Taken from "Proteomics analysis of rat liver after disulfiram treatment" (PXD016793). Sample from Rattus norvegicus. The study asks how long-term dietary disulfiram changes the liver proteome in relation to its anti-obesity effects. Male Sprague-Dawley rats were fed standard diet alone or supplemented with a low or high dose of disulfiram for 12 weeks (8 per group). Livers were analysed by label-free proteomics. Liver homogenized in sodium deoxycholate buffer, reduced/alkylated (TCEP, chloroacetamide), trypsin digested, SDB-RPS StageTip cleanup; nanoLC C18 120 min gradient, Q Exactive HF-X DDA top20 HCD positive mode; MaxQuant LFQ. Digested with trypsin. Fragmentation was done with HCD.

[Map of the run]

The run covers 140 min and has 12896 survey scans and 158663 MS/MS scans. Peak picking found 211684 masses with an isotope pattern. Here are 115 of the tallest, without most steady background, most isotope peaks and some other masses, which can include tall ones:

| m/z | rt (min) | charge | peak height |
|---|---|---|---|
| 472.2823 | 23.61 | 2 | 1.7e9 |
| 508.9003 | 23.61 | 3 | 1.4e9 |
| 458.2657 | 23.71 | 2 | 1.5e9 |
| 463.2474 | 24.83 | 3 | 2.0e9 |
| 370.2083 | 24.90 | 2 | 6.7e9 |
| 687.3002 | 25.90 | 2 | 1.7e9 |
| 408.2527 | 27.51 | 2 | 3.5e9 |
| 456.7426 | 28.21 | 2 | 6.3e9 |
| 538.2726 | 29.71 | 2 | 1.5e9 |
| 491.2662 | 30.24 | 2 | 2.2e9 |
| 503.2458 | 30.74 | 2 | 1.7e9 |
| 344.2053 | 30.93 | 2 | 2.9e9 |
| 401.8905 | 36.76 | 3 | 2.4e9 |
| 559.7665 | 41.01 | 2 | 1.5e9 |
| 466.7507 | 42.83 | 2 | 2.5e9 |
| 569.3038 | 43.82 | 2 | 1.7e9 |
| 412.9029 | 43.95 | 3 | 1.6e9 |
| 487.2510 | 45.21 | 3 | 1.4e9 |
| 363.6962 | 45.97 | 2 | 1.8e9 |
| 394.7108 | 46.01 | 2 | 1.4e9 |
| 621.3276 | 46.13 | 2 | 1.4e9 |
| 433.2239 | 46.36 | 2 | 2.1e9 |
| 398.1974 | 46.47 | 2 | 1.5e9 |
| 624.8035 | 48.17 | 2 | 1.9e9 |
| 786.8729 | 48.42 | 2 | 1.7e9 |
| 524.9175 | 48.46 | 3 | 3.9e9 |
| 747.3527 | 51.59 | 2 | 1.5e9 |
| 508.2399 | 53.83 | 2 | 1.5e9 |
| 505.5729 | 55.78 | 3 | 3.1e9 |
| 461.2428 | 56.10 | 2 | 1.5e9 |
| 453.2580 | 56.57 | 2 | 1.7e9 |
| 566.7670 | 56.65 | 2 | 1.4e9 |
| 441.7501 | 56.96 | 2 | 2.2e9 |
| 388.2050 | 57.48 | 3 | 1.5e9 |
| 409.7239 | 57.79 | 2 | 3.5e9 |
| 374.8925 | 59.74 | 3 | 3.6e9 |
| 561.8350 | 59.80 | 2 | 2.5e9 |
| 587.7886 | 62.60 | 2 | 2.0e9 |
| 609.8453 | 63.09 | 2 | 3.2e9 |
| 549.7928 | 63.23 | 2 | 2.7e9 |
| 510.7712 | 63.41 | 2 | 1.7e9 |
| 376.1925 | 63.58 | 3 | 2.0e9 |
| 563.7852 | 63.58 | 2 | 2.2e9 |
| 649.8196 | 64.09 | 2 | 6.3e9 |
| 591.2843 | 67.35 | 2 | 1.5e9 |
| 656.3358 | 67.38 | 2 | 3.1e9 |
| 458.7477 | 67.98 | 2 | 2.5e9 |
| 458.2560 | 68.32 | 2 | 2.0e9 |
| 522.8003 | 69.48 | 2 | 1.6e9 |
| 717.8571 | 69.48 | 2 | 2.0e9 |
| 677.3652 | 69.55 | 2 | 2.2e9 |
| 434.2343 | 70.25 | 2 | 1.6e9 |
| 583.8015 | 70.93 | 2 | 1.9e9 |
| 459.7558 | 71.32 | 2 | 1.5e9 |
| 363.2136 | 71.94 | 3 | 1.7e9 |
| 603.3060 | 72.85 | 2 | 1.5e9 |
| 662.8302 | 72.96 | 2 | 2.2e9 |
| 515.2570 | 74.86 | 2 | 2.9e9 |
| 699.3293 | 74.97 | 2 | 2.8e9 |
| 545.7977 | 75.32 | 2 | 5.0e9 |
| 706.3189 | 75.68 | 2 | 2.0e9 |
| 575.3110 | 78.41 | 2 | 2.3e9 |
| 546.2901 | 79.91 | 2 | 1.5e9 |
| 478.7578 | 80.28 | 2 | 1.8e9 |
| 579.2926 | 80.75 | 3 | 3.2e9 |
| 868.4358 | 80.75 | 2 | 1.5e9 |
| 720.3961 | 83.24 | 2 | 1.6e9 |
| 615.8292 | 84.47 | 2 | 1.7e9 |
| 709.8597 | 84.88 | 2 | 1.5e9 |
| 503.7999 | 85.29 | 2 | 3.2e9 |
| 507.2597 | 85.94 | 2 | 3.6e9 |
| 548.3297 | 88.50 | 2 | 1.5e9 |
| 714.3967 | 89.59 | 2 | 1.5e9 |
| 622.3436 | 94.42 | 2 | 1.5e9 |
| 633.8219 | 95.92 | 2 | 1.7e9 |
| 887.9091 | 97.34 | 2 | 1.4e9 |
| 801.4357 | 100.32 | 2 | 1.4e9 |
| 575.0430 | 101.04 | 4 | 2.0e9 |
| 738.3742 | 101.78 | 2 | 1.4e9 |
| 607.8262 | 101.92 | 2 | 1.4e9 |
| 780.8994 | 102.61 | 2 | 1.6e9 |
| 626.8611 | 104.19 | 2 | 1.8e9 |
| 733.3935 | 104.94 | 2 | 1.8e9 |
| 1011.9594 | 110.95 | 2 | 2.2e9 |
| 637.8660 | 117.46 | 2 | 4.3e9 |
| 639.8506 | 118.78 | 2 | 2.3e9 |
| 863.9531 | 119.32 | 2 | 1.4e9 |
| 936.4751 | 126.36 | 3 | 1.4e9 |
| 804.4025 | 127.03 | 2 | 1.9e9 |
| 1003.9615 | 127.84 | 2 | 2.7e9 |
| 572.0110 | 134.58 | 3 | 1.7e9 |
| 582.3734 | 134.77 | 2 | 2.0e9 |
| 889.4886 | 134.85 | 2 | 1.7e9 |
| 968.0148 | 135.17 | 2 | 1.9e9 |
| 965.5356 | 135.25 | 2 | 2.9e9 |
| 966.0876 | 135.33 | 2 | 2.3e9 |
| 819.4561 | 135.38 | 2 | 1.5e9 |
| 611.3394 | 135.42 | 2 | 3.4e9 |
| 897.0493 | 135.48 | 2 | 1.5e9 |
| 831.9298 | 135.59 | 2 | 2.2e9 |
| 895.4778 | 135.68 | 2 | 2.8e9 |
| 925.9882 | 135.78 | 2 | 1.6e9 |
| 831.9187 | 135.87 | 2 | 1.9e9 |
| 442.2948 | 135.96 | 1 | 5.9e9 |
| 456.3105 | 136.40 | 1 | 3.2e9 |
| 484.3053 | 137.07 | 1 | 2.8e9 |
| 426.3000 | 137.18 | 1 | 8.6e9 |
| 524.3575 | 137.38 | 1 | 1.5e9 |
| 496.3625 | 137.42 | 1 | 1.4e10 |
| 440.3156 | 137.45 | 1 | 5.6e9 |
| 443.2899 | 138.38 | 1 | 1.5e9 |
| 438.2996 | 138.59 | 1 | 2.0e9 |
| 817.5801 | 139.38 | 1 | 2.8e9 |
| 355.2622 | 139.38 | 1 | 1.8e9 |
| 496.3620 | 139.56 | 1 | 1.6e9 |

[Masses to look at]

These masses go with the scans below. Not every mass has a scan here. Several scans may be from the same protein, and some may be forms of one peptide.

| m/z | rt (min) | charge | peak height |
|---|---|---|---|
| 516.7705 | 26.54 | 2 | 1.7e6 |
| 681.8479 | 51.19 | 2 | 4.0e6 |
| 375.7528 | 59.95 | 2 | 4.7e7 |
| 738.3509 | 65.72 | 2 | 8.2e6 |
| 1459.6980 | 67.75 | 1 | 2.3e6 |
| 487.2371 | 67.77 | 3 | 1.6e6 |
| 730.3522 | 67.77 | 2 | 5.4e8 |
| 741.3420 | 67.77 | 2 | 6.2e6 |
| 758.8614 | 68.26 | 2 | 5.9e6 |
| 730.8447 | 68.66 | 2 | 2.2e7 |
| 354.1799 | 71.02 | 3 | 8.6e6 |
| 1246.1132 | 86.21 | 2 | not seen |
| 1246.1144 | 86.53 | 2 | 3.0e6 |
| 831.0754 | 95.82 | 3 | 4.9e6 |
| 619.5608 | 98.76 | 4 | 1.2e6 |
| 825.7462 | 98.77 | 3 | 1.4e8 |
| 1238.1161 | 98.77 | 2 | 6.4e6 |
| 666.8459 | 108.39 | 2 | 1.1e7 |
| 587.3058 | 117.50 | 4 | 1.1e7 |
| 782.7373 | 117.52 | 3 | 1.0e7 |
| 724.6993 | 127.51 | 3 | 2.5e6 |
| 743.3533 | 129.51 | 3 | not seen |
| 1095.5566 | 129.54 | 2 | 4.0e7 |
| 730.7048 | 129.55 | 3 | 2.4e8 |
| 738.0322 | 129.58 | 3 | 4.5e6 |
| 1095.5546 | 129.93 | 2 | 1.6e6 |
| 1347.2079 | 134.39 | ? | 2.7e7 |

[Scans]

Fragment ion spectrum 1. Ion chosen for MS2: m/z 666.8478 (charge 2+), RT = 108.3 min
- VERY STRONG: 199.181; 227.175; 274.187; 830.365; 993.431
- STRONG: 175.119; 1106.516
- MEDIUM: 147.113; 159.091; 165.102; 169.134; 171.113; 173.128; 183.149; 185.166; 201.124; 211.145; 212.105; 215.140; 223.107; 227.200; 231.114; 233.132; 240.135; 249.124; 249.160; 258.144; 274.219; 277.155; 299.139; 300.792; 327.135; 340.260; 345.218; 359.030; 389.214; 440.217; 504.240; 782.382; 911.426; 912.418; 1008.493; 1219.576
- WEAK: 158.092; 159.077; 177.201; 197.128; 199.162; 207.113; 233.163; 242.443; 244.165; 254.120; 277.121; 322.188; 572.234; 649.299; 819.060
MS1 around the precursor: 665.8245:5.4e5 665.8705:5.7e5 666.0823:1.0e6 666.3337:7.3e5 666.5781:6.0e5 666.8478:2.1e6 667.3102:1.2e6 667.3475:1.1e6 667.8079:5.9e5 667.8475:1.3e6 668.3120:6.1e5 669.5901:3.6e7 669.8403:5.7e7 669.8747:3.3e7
Identified fragments:
a2	199.181
b2	227.175
y2	274.187
y7	993.431
y6	830.365
y8	1106.516
y1	175.119
internal LY-CO	249.160
b3	340.260
y3	389.214
internal LY	277.155
internal YY-CO	299.139
internal YY	327.135
y4	504.240
internal LYY	440.217
y1-NH3	158.092
y5-H2O	649.299
Candidates:
1. LLLYYYDDVR [0.99]
Source protein: Long-chain-fatty-acid--CoA ligase 1 (Acsl1, P18163)

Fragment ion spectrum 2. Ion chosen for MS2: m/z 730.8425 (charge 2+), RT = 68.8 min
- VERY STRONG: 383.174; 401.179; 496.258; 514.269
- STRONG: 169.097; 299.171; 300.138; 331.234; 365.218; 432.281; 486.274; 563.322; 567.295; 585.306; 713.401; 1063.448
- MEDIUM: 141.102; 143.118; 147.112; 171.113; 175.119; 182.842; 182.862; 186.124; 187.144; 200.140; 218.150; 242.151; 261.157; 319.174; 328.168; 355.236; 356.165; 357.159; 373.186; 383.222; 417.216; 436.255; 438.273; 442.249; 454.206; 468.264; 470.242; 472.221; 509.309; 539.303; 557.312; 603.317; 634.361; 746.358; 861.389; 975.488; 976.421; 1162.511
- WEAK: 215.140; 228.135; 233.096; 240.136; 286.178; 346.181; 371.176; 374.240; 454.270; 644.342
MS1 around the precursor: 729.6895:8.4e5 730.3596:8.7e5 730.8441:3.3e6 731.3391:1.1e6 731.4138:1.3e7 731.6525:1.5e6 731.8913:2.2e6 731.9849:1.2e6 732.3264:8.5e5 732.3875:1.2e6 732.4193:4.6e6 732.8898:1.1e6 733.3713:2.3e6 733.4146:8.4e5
Identified fragments:
y10	1063.448
b3	299.171
y7	746.358
y11	1162.511
y1	175.119
y9	976.421
a2	143.118
b2	171.113
y8	861.389
y3	319.174
Candidates:
1. GIQVSN(deam)DGPC(cam)LGSR [0.90]
Source protein: Long-chain-fatty-acid--CoA ligase 1 (Acsl1, P18163)

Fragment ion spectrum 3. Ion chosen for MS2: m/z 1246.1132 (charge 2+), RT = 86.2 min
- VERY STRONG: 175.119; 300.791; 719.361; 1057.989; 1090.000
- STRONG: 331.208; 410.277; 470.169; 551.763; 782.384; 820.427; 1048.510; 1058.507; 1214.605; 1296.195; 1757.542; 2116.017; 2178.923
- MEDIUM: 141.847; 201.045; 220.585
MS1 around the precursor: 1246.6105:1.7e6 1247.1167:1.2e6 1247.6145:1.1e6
Identified fragments:
y20++	1090.000
y1	175.119
y7	719.361
b4	410.277
y3	331.208
internal PPC(cam)D	470.169
y8	820.427
y10	1048.510
b7	782.384
Candidates:
1. ALKPPC(cam)DLSM(ox)QSVEVTGTTEGVR [0.90]
Source protein: Long-chain-fatty-acid--CoA ligase 1 (Acsl1, P18163)

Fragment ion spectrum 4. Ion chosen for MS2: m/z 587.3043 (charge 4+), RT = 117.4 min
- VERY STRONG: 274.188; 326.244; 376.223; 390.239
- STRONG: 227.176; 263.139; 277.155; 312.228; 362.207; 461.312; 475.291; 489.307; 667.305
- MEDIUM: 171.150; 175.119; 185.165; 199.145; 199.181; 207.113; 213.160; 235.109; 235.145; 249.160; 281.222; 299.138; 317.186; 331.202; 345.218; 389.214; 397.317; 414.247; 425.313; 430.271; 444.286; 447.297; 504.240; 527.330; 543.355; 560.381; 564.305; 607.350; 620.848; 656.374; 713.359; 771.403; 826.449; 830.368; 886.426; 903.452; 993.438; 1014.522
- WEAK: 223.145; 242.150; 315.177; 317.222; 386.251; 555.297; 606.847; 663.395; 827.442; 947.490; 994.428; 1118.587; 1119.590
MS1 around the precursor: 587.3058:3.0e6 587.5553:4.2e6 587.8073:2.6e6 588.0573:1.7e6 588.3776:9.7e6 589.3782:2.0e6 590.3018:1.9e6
Relative to scan 1, this peptide measures about 1013.51 Da heavier. The peaks in common include scan 1's y1, y2, y3, y4, y6 and y7.
Identified fragments:
internal LLY	390.239
y2	274.188
y5	667.305
y4	504.240
y6	830.368
b4	414.247
y1	175.119
y3	389.214
b6	656.374
b8	886.426
b5	527.330
y7	993.438
b7	771.403
b9	1014.522
b10++	564.305
b11++	620.848
a4	386.251
b3	315.177
b10-H2O++	555.297
Candidates:
1. RSAVLEDDKLLLYYYDDVR [0.99]
Source protein: Long-chain-fatty-acid--CoA ligase 1 (Acsl1, P18163)

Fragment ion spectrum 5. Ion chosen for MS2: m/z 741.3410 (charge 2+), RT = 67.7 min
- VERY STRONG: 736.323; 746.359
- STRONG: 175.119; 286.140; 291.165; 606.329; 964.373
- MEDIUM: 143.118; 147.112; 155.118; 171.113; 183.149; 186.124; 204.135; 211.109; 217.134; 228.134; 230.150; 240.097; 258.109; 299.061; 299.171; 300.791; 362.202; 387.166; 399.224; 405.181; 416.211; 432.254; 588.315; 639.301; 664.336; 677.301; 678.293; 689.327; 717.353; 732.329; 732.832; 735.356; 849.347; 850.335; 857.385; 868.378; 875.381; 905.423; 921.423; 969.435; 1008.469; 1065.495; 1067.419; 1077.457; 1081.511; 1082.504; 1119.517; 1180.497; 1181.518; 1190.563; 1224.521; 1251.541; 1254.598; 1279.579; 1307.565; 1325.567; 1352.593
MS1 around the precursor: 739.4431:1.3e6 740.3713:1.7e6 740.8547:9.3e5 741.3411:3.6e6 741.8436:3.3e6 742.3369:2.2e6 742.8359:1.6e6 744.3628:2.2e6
Identified fragments:
y7	746.359
b7	736.323
y1	175.119
parent-NH3++	732.832
b3	299.171
a2	143.118
b2	171.113
y10-NH3	1067.419
b13	1307.565
y4	432.254
Candidates:
1. GIQVSNDGPC(cam)LGSR + a sodium ion in place of a proton (+21.982 Da) (site open) [0.40]
Source protein: Long-chain-fatty-acid--CoA ligase 1 (Acsl1, P18163), if the peptide is right

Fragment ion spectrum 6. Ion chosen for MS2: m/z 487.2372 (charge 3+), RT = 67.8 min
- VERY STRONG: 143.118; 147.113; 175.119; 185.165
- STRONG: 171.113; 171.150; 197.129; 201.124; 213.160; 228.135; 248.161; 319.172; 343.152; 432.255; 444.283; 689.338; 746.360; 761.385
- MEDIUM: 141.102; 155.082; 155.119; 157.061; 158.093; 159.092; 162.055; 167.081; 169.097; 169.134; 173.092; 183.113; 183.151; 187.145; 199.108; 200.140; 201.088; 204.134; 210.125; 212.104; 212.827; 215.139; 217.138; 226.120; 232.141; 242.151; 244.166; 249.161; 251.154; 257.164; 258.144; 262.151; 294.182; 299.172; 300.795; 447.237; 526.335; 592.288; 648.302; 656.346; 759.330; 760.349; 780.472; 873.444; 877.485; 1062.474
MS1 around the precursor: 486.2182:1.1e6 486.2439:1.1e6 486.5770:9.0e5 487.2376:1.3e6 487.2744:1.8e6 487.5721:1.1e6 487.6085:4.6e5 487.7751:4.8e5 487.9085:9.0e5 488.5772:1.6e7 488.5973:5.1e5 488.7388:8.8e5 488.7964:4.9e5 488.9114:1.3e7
Against scan 2, the neutral mass is about 0.98 Da lighter. The peaks in common include scan 2's b2, b3, y1, y3 and y7. Shifted by that mass: that scan's y10 to 1062.474.
Identified fragments:
a2	143.118
y1	175.119
y3	319.172
y4	432.255
y7	746.360
b2	171.113
y6	689.338
b3	299.172
y2	262.151
y5	592.288
y1-NH3	158.093
internal LGS	258.144
y10	1062.474
Candidates:
1. GIQVSNDGPC(cam)LGSR [0.99]
Source protein: Long-chain-fatty-acid--CoA ligase 1 (Acsl1, P18163)

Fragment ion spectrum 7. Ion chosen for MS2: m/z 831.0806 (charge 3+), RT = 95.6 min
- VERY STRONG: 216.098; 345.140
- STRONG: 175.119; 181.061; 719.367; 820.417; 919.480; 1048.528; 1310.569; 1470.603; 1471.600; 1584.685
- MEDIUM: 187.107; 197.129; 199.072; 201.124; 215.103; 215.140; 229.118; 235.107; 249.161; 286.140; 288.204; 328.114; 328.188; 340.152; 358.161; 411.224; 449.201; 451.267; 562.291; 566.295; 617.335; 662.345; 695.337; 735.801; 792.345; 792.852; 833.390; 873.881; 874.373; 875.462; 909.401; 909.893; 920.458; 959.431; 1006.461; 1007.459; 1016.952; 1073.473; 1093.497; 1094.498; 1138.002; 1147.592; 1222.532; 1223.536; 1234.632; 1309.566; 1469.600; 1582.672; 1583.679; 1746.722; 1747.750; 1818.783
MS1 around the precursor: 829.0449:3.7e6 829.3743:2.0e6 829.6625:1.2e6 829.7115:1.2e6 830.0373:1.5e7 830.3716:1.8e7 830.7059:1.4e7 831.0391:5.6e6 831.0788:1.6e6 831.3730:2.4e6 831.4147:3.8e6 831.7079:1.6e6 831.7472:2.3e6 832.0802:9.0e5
Same neutral mass as scan 3, in a different charge state, but 9 min later. The peaks in common include scan 3's y1, y7, y8 and y10.
Identified fragments:
y10	1048.528
y8	820.417
y7	719.367
y9	919.480
y1	175.119
b4-NH3++	197.129
y12	1234.632
y11	1147.592
y6	662.345
Candidates:
1. ALKPPC(cam)DLSM(ox)QSVEVTGTTEGVR [0.90]
Source protein: Long-chain-fatty-acid--CoA ligase 1 (Acsl1, P18163)
Probably mixed in: SQEIDVAYIC(cam)SESSSHEDYIR, 3+, precursor 830.04. Ions: b2 216.098, y2 288.204, b3 345.140, y3 451.267, y4 566.295, y5 695.337, y8 1006.461, y9 1093.497, y10 1222.532, y11 1309.566, y12 1469.600, y13 1582.672

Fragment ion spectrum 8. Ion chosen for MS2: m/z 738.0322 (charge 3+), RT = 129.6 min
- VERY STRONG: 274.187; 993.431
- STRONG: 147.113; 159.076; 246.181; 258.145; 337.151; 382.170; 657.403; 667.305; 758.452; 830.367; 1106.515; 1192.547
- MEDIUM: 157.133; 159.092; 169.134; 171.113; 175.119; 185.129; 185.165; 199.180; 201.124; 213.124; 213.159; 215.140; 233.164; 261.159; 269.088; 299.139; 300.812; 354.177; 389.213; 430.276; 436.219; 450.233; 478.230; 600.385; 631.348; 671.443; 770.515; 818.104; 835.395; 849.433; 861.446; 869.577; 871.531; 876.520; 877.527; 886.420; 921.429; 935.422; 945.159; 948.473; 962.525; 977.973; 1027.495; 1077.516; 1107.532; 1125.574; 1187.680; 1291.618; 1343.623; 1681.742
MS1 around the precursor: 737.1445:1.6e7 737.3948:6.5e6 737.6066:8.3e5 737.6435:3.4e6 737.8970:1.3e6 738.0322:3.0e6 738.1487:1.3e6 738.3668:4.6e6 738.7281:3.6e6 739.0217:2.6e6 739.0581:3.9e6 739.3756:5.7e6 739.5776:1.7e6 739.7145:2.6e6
Compared with scan 4, this peptide measures about 134.11 Da lighter. Shared peaks include scan 4's y1, y2, y3, y5, y6 and y7.
Identified fragments:
y2	274.187
y7	993.431
y6	830.367
b3	258.145
b2	159.076
y5	667.305
y8	1106.515
y1	175.119
y15++	977.973
y14++	921.429
y3	389.213
Candidates:
1. SAVLEDDKLLLYYYDDVR with a sodium ion in place of a proton (+21.982 Da); the site is not settled [0.90]
Source protein: Long-chain-fatty-acid--CoA ligase 1 (Acsl1, P18163)

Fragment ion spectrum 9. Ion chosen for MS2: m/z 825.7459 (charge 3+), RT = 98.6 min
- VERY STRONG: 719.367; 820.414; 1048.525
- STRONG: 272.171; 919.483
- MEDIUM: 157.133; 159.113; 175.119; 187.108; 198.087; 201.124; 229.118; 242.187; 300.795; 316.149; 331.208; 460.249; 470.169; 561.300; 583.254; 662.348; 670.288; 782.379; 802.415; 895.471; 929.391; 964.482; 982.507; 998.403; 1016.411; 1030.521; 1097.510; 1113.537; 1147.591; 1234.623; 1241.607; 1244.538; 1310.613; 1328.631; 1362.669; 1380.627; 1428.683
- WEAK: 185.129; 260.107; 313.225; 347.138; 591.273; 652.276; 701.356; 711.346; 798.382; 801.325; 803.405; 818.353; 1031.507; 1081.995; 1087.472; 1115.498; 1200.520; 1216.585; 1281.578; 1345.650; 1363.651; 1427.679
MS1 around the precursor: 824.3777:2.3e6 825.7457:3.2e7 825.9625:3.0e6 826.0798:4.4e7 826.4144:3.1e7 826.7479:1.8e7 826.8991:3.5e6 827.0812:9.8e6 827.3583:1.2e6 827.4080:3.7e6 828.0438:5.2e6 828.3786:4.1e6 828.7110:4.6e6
Compared with scan 3, the neutral mass is about 16.00 Da lighter. Shared peaks include scan 3's b7, y1, y3, y7, y8 and y10. Shifted by that mass, divided by the ion's charge: that scan's y20++ to 1081.995.
Identified fragments:
y8	820.414
y10	1048.525
y7	719.367
y9	919.483
y12	1234.623
y11	1147.591
y6	662.348
y3	331.208
y1	175.119
y5	561.300
internal PPC(cam)D	470.169
internal LK	242.187
b9	982.507
b10	1113.537
y10-H2O	1030.521
internal LS	201.124
internal DL	229.118
a2	157.133
internal PPC(cam)DL	583.254
b12	1328.631
b11	1241.607
b12-H2O	1310.613
y13	1362.669
b8	895.471
internal SV	187.108
internal PPC(cam)DLS	670.288
y8-H2O	802.415
internal DLS	316.149
b13 isotope	1428.683
internal SV-CO	159.113
y4	460.249
b7	782.379
b9-H2O	964.482
b2	185.129
internal SMQ	347.138
y20++	1081.995
internal MQ	260.107
y7-H2O	701.356
b13	1427.679
y13-NH3	1345.650
y10-NH3	1031.507
b3	313.225
Candidates:
1. ALKPPC(cam)DLSMQSVEVTGTTEGVR [0.99]
Source protein: Long-chain-fatty-acid--CoA ligase 1 (Acsl1, P18163)

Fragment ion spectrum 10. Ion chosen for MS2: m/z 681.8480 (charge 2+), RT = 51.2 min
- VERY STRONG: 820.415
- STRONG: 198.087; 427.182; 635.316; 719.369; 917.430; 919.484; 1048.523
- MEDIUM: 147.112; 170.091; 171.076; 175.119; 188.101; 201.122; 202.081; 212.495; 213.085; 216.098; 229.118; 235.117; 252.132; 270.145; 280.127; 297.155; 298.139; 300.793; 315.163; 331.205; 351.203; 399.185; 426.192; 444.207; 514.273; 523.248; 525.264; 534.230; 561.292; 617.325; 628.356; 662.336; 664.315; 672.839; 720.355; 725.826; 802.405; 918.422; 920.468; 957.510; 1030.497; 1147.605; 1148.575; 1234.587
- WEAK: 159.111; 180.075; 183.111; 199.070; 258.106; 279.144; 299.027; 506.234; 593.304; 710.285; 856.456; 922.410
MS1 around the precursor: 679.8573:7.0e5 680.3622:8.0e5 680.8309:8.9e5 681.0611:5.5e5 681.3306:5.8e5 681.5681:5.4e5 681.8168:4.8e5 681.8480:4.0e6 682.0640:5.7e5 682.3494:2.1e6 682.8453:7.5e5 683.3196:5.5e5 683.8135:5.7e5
Compared with scan 9, the neutral mass is about 1112.53 Da lighter. The peaks in common include scan 9's y3, y5, y6, y7, y8, y9, y10 and y11. Shifted by that mass: that scan's b12 to 216.098 (b2 here).
Identified fragments:
y8	820.415
y7	719.369
y9	919.484
y10	1048.523
b4-NH3	427.182
b2-H2O	198.087
y1	175.119
y11	1147.605
b3-H2O	297.155
parent-H2O++	672.839
internal VE	229.118
b3-NH3	298.139
b2	216.098
b4-H2O	426.192
y3	331.205
b3	315.163
internal VT	201.122
y6	662.336
a2	188.101
b4	444.207
y10-H2O	1030.497
y5	561.292
b8	802.405
b5-H2O	525.264
b2-NH3	199.070
internal VT-H2O	183.111
Candidates:
1. QSVEVTGTTEGVR [0.99]
Source protein: Long-chain-fatty-acid--CoA ligase 1 (Acsl1, P18163)

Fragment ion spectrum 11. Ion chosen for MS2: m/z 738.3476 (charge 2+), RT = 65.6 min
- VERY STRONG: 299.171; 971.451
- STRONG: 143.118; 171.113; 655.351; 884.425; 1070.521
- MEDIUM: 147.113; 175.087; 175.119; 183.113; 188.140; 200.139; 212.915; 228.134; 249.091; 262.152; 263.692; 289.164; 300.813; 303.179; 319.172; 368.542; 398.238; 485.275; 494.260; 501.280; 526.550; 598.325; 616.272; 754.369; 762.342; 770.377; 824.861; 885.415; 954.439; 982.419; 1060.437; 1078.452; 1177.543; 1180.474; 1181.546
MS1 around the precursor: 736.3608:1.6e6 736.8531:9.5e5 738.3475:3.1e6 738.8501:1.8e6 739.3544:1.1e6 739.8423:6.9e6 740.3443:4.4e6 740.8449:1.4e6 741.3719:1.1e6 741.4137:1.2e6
Relative to scan 6, this peptide measures about 15.99 Da heavier. The peaks in common include that scan's b2, b3, y1, y2 and y3. Shifted by that mass: that scan's y7 to 762.342, y10 to 1078.452.
Identified fragments:
b3	299.171
a2	143.118
b2	171.113
b9	884.425
y3	319.172
y1	175.119
b4	398.238
y10	1078.452
y7	762.342
y11	1177.543
b5	485.275
y2	262.152
y10-H2O	1060.437
Candidates:
1. GIQVSNDGP(ox)C(cam)LGSR [0.70]
Source protein: Long-chain-fatty-acid--CoA ligase 1 (Acsl1, P18163), if the peptide is right

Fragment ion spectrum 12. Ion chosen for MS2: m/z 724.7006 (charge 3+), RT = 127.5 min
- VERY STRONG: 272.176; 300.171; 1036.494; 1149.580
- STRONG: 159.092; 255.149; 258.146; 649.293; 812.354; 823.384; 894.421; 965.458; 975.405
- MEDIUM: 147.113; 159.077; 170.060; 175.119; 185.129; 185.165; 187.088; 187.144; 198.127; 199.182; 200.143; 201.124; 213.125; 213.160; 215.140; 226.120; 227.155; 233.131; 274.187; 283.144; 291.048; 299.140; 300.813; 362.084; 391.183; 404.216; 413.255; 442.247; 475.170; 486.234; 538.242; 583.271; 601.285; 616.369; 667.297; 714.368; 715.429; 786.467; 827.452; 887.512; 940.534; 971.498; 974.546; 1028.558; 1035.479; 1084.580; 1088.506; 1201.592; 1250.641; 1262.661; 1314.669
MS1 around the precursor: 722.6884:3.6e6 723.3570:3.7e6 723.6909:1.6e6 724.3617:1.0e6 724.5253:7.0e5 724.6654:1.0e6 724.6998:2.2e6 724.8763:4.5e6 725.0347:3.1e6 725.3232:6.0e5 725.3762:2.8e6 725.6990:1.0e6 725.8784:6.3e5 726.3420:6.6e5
Identified fragments:
y7	975.405
y6	812.354
y5	649.293
b3	258.146
y8	1088.506
y2	274.187
b2	159.077
b9	971.498
y9	1201.592
y1	175.119
y10	1314.669
b10	1084.580
y4	486.234
Candidates:
1. SAVLEDDKLLLYYYDD(-h2o)VR [0.45]
2. SAVLEDDKLLLYYYD(-h2o)DVR [0.45]
Localization is not certain.
Source protein: Long-chain-fatty-acid--CoA ligase 1 (Acsl1, P18163)

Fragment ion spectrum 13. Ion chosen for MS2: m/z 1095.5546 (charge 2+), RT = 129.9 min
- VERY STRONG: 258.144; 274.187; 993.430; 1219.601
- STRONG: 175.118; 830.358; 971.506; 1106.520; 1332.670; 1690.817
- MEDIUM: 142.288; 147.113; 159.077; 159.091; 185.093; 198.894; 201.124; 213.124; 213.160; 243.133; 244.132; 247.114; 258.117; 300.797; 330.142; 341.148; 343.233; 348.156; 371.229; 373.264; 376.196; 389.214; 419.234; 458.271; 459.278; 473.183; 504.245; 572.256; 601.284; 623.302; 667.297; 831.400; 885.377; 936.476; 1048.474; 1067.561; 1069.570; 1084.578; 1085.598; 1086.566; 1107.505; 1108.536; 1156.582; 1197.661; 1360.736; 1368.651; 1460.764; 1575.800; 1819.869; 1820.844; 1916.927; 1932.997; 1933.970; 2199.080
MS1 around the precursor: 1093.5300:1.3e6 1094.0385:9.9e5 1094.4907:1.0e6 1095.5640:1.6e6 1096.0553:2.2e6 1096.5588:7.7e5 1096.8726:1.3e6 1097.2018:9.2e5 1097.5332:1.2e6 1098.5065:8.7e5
Compared with scan 8, this peptide measures about 21.98 Da lighter. The peaks in common include scan 8's b3, y1, y2, y3, y5, y6, y7 and y8.
Identified fragments:
y2	274.187
y9	1219.601
y7	993.430
b3	258.144
y8	1106.520
y10	1332.670
y1	175.118
y6	830.358
b9	971.506
y13	1690.817
b2	159.077
y3	389.214
y14	1819.869
b4	371.229
y11	1460.764
y12	1575.800
b10-NH3	1067.561
y5	667.297
b10	1084.578
b16	1916.927
y15	1932.997
internal VL	213.160
b12	1360.736
internal LE	243.133
parent-H2O++	1086.566
b11	1197.661
y4	504.245
a4	343.233
Candidates:
1. SAVLEDDKLLLYYYDDVR [0.99]
Source protein: Long-chain-fatty-acid--CoA ligase 1 (Acsl1, P18163)

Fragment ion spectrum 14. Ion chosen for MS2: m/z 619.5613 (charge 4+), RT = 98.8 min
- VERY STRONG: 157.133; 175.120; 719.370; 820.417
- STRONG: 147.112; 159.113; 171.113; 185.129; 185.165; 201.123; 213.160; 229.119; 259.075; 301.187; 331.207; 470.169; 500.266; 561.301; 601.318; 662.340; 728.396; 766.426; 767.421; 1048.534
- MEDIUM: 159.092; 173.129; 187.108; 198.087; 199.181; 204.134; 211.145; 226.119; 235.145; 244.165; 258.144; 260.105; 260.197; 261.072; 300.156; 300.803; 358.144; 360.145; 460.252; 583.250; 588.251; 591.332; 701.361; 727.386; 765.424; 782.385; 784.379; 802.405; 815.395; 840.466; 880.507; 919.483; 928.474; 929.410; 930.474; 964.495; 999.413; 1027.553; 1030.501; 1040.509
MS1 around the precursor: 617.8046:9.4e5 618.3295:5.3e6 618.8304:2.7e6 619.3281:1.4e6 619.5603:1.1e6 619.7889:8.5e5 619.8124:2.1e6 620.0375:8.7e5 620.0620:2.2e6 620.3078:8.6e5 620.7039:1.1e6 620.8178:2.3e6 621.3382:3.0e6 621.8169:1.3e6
The same neutral mass as scan 9, in a different charge state and at about the same time. Recurring here: scan 9's y3, y4, y5, y6, y7, y8, y9 and y10.
Identified fragments:
y7	719.370
y8	820.417
a2	157.133
y1	175.120
y10	1048.534
y3	331.207
y6	662.340
internal PPC(cam)D	470.169
b2	185.129
y5	561.301
y8-H2O	802.405
y4	460.252
y9	919.483
b7	782.385
internal VTG	258.144
b9-H2O	964.495
y7-H2O	701.361
Candidates:
1. ALKPPC(cam)DLSMQSVEVTGTTEGVR [0.99]
Source protein: Long-chain-fatty-acid--CoA ligase 1 (Acsl1, P18163)

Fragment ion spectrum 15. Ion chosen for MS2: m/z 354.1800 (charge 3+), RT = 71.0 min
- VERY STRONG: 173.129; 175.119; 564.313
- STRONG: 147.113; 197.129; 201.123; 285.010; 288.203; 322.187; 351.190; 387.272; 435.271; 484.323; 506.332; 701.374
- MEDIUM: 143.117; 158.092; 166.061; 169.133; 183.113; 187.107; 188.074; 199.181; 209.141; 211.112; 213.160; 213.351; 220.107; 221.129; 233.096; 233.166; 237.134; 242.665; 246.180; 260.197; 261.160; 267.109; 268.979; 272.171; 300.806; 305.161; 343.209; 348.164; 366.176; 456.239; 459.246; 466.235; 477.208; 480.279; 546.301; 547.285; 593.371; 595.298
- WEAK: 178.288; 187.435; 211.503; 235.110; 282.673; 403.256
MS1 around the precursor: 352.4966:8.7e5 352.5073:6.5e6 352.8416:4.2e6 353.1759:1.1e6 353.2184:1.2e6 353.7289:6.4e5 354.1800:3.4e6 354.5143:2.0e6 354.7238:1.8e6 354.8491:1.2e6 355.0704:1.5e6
Identified fragments:
y4	564.313
y1	175.119
y3	435.271
y2	322.187
y5	701.374
y5++	351.190
internal EVH-H2O	348.164
y1-NH3	158.092
y2-NH3	305.161
y4-H2O	546.301
internal EVH	366.176
a2	233.096
y7-H2O++	456.239
y4-NH3	547.285
Candidates:
1. MEVHELFR [0.99]
Source protein: Long-chain-fatty-acid--CoA ligase 1 (Acsl1, P18163)

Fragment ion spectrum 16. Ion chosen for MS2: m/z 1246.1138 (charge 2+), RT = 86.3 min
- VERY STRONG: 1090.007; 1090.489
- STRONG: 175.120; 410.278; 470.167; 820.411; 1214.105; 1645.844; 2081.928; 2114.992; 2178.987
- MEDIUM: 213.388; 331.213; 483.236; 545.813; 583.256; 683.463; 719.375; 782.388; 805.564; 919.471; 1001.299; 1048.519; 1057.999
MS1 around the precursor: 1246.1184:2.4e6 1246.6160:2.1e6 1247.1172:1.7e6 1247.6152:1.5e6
The same precursor as scan 3 and at about the same time. Recurring here: that scan's b4, b7, y1, y3, y7, y8, y10 and y20++.
Identified fragments:
y20++	1090.007
y8	820.411
y19	2081.928
y1	175.120
y16-CH4SO	1645.844
y20	2178.987
b4	410.278
y20-CH4SO	2114.992
y9	919.471
internal PPC(cam)DL	583.256
y3	331.213
y7	719.375
y10	1048.519
internal KPPC(cam)	483.236
b7	782.388
Candidates:
1. ALKPPC(cam)DLSM(ox)QSVEVTGTTEGVR [0.90]
Source protein: Long-chain-fatty-acid--CoA ligase 1 (Acsl1, P18163)

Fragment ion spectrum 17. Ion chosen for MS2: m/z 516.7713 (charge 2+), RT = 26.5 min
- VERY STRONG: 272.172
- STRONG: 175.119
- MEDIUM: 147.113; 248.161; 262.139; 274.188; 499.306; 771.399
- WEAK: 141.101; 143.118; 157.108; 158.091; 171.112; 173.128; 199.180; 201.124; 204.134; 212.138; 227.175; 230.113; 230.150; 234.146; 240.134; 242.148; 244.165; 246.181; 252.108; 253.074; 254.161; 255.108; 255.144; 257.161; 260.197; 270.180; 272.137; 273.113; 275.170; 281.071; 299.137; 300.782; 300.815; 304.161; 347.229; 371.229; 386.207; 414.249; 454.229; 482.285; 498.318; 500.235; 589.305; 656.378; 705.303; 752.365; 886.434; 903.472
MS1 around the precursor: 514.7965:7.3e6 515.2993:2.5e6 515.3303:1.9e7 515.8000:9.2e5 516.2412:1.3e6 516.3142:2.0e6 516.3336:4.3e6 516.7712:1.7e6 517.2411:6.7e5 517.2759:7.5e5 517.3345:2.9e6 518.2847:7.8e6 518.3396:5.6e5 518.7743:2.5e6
Identified fragments: none
Candidates: unknown

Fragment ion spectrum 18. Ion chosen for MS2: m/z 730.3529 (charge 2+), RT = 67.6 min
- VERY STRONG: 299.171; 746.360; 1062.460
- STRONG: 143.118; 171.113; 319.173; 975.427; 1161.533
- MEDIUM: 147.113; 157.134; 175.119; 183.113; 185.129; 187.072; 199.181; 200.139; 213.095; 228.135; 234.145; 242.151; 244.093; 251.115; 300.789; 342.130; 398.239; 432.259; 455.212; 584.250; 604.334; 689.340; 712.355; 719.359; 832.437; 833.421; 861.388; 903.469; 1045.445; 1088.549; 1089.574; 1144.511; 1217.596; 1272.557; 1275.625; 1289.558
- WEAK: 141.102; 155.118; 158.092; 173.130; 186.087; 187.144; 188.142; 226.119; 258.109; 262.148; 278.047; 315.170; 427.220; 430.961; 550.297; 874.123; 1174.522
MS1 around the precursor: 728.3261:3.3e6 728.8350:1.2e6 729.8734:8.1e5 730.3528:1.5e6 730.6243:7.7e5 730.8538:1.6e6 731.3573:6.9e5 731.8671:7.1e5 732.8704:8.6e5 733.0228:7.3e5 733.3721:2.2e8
Same neutral mass as scan 6, in a different charge state and at about the same time. Recurring here: that scan's b3, y1, y2, y3, y4, y6, y7 and y10.
Identified fragments:
y10	1062.460
b3	299.171
y7	746.360
a2	143.118
y11	1161.533
b2	171.113
y3	319.173
y9	975.427
y6	689.340
y1	175.119
y8	861.388
internal QV-CO	200.139
internal QV	228.135
b4	398.239
y10-NH3	1045.445
internal IQ	242.151
y4	432.259
y11-NH3	1144.511
y12-NH3	1272.557
y2	262.148
y1-NH3	158.092
Candidates:
1. GIQVSNDGPC(cam)LGSR [0.99]
Source protein: Long-chain-fatty-acid--CoA ligase 1 (Acsl1, P18163)

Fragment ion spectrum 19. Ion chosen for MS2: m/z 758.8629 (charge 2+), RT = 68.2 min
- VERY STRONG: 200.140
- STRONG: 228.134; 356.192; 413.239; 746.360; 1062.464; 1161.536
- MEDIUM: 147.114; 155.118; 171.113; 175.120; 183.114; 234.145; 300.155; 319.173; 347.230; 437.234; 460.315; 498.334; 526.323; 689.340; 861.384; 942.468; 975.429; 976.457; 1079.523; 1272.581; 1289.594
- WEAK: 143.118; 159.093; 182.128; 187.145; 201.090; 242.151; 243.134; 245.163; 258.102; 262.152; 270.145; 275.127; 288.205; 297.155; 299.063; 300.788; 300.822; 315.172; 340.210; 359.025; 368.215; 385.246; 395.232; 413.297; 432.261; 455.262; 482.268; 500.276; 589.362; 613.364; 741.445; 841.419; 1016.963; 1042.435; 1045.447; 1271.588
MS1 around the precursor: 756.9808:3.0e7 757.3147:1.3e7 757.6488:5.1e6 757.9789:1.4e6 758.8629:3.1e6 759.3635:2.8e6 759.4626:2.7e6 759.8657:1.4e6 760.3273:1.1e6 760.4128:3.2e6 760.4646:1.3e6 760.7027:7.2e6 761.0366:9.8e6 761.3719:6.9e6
Relative to scan 18, this peptide measures about 57.02 Da heavier. Shared peaks include scan 18's y3, y4, y6, y7, y8, y9, y10 and y11. Moved by the same mass: scan 18's b2 to 228.134, b3 to 356.192, b4 to 455.262.
Identified fragments:
a2	200.140
y10	1062.464
b2	228.134
y7	746.360
b3	356.192
y11	1161.536
y12	1289.594
y3	319.173
y9	975.429
y8	861.384
internal LG	171.113
y6	689.340
y12-NH3	1272.581
y1	175.120
internal IQ	242.151
y12-H2O	1271.588
internal LG-CO	143.118
b4	455.262
y10-NH3	1045.447
y4	432.261
y2	262.152
Candidates:
1. (cam)-GIQVSNDGPC(cam)LGSR [0.70]
Source protein: Long-chain-fatty-acid--CoA ligase 1 (Acsl1, P18163), if the peptide is right

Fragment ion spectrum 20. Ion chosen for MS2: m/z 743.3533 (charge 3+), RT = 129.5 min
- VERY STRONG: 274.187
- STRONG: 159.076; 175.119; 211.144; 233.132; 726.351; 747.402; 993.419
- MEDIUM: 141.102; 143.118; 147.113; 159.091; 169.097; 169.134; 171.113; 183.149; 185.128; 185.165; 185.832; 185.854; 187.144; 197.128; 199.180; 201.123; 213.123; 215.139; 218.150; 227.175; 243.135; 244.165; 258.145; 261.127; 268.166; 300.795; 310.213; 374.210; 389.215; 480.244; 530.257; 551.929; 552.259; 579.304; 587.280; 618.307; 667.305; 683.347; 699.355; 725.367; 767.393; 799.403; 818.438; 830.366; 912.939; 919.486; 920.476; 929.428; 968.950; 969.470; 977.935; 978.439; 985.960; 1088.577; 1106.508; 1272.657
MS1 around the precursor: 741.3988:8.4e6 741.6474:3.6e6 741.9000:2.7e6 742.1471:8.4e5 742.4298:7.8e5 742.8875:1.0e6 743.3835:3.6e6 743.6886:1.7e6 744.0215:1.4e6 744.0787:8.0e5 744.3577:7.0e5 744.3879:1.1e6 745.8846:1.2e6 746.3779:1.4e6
Relative to scan 13, the neutral mass is about 37.94 Da heavier. The peaks in common include that scan's b2, b3, y1, y2, y3, y5, y6 and y8.
Identified fragments:
y2	274.187
y1	175.119
b2	159.076
b3	258.145
y6	830.366
y3	389.215
y8	1106.508
y15++	985.960
b16++ isotope	978.439
y5	667.305
b11++	618.307
b16++	977.935
Candidates:
1. SAVLEDDKLLLYYYDDVR, carrying a calcium ion in place of two protons (+37.947 Da) at an undetermined site [0.90]
Source protein: Long-chain-fatty-acid--CoA ligase 1 (Acsl1, P18163)

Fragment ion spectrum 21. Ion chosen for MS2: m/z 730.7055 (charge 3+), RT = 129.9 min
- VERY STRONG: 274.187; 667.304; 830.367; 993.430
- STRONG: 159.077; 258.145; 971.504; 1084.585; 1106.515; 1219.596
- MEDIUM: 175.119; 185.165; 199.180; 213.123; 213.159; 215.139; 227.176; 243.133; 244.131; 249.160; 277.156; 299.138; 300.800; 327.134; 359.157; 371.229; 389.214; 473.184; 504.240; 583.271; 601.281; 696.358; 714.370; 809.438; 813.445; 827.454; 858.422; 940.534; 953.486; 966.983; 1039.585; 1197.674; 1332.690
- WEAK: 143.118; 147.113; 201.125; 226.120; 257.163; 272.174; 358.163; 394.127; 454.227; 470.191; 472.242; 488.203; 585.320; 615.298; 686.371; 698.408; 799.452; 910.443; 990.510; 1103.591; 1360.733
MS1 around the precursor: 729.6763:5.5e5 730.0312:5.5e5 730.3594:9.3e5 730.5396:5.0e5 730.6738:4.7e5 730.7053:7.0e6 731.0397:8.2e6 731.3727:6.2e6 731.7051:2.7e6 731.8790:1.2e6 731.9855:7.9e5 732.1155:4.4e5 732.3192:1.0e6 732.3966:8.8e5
Same neutral mass as scan 13, at another charge and at about the same time. Shared peaks include scan 13's y3, y4, y5, y6, y7, y8, y9 and y10.
Identified fragments:
y2	274.187
y7	993.430
y6	830.367
y5	667.304
y8	1106.515
b3	258.145
b2	159.077
b9	971.504
b10	1084.585
y9	1219.596
y1	175.119
internal YY-CO	299.138
y4	504.240
y3	389.214
y10	1332.690
b11	1197.674
internal VL-CO	185.165
b8	858.422
internal LY-CO	249.160
b9-H2O	953.486
internal LE	243.133
internal LEDD	473.184
internal VL	213.159
internal LL-CO	199.180
b4	371.229
y15++	966.983
internal LE-CO	215.139
internal LL	227.176
internal DK	244.131
internal YY	327.134
internal DDK	359.157
internal LY	277.156
internal DDKL	472.242
internal LED	358.163
y2-NH3	257.163
b12	1360.733
b6	615.298
y14++	910.443
internal YDD	394.127
Candidates:
1. SAVLEDDKLLLYYYDDVR [0.99]
Source protein: Long-chain-fatty-acid--CoA ligase 1 (Acsl1, P18163)

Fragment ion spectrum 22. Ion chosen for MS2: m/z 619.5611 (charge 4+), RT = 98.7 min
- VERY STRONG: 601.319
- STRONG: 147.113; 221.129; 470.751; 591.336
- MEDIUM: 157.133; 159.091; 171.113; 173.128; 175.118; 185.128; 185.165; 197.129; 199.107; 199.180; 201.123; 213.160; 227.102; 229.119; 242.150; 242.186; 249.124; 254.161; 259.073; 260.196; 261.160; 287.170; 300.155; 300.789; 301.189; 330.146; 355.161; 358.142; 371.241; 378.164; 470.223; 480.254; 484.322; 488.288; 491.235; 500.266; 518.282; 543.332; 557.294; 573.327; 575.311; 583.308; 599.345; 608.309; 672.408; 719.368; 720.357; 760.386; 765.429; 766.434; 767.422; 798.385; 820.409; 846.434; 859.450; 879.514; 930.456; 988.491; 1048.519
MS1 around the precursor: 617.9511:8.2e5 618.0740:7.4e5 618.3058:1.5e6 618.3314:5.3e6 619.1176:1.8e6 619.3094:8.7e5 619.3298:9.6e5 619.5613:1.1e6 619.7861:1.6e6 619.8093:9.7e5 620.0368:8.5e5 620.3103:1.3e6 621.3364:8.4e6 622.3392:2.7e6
Same neutral mass as scan 9, at another charge and at about the same time. Recurring here: that scan's b2, y1, y7, y8 and y10.
Identified fragments:
y8	820.409
y7	719.368
y1	175.118
a2	157.133
b2	185.128
y10	1048.519
b4-NH3++	197.129
Candidates:
1. ALKPPC(cam)DLSMQSVEVTGTTEGVR [0.60]
Source protein: Long-chain-fatty-acid--CoA ligase 1 (Acsl1, P18163), if the peptide is right

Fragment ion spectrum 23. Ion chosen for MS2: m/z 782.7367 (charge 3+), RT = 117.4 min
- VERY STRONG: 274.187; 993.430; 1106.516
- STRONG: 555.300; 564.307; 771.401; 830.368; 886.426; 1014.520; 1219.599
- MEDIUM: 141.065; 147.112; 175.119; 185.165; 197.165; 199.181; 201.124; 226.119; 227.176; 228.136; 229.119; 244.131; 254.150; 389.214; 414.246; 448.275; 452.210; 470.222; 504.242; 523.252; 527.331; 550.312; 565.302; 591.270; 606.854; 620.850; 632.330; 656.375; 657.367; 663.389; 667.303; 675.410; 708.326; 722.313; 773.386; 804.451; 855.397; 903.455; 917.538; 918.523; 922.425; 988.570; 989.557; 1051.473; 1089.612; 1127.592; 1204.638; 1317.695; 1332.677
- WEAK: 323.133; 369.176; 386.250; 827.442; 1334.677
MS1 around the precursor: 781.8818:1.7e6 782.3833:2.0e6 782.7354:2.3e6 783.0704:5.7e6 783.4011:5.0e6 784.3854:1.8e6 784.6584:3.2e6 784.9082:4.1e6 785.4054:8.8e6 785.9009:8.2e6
Same neutral mass as scan 4, in a different charge state and at about the same time. The peaks in common include that scan's b11++, y1, y2, y3, y4, y5, y6 and y7.
Identified fragments:
y7	993.430
y2	274.187
y8	1106.516
y6	830.368
b8	886.426
y9	1219.599
b10++	564.307
b9	1014.520
b7	771.401
b10-H2O++	555.300
b5	527.331
b6	656.375
y5	667.303
b4	414.246
y1	175.119
internal LL	227.176
y10	1332.677
b11++	620.850
internal LL-CO	199.181
y3	389.214
internal DK	244.131
y4	504.242
a4	386.250
Candidates:
1. RSAVLEDDKLLLYYYDDVR [0.99]
Source protein: Long-chain-fatty-acid--CoA ligase 1 (Acsl1, P18163)

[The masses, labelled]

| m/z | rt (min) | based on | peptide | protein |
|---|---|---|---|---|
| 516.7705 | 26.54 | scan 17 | unknown | - |
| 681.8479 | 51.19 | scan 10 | QSVEVTGTTEGVR | Acsl1 |
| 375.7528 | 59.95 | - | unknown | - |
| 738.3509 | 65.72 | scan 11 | GIQVSNDGP(ox)C(cam)LGSR (uncertain) | Acsl1, if the peptide is right |
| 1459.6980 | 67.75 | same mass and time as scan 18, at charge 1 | GIQVSNDGPC(cam)LGSR | Acsl1 |
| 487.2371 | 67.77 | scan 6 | GIQVSNDGPC(cam)LGSR | Acsl1 |
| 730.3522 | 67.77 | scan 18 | GIQVSNDGPC(cam)LGSR | Acsl1 |
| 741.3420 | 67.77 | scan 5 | GIQVSNDGPC(cam)LGSR and a sodium ion in place of a proton (+21.982 Da), position not fixed by the fragments (only a guess) | Acsl1, if the peptide is right |
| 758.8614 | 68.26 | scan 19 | (cam)-GIQVSNDGPC(cam)LGSR (uncertain) | Acsl1, if the peptide is right |
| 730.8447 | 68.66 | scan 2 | GIQVSN(deam)DGPC(cam)LGSR | Acsl1 |
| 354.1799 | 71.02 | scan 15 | MEVHELFR | Acsl1 |
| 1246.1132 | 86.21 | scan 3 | ALKPPC(cam)DLSM(ox)QSVEVTGTTEGVR | Acsl1 |
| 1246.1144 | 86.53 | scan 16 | ALKPPC(cam)DLSM(ox)QSVEVTGTTEGVR | Acsl1 |
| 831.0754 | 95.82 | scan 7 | ALKPPC(cam)DLSM(ox)QSVEVTGTTEGVR | Acsl1 |
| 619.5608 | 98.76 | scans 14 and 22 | ALKPPC(cam)DLSMQSVEVTGTTEGVR | Acsl1 |
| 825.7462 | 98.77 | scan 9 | ALKPPC(cam)DLSMQSVEVTGTTEGVR | Acsl1 |
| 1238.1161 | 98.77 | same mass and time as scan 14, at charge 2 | ALKPPC(cam)DLSMQSVEVTGTTEGVR | Acsl1 |
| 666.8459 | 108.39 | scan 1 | LLLYYYDDVR | Acsl1 |
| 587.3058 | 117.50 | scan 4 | RSAVLEDDKLLLYYYDDVR | Acsl1 |
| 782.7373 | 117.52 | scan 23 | RSAVLEDDKLLLYYYDDVR | Acsl1 |
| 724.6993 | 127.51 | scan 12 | SAVLEDDKLLLYYYDD(-h2o)VR (site uncertain) | Acsl1 |
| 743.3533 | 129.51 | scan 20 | SAVLEDDKLLLYYYDDVR, carrying a calcium ion in place of two protons (+37.947 Da) at an undetermined site | Acsl1 |
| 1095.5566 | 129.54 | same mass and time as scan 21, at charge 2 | SAVLEDDKLLLYYYDDVR | Acsl1 |
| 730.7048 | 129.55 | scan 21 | SAVLEDDKLLLYYYDDVR | Acsl1 |
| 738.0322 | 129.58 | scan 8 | SAVLEDDKLLLYYYDDVR with a sodium ion in place of a proton (+21.982 Da); the site is not settled | Acsl1 |
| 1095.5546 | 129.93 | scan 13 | SAVLEDDKLLLYYYDDVR | Acsl1 |
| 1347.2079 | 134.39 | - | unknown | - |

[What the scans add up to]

- Scans 1, 2, 3, 4, 6, 7, 8, 9, 10, 12, 13, 14, 15, 16, 18, 20, 21 and 23: 7 peptides of Long-chain-fatty-acid--CoA ligase 1 (Acsl1, P18163). These scans cover residues 1-8, 50-91 and 100-113 of its 699 residues. Scans 5, 11, 19 and 22 may belong here too.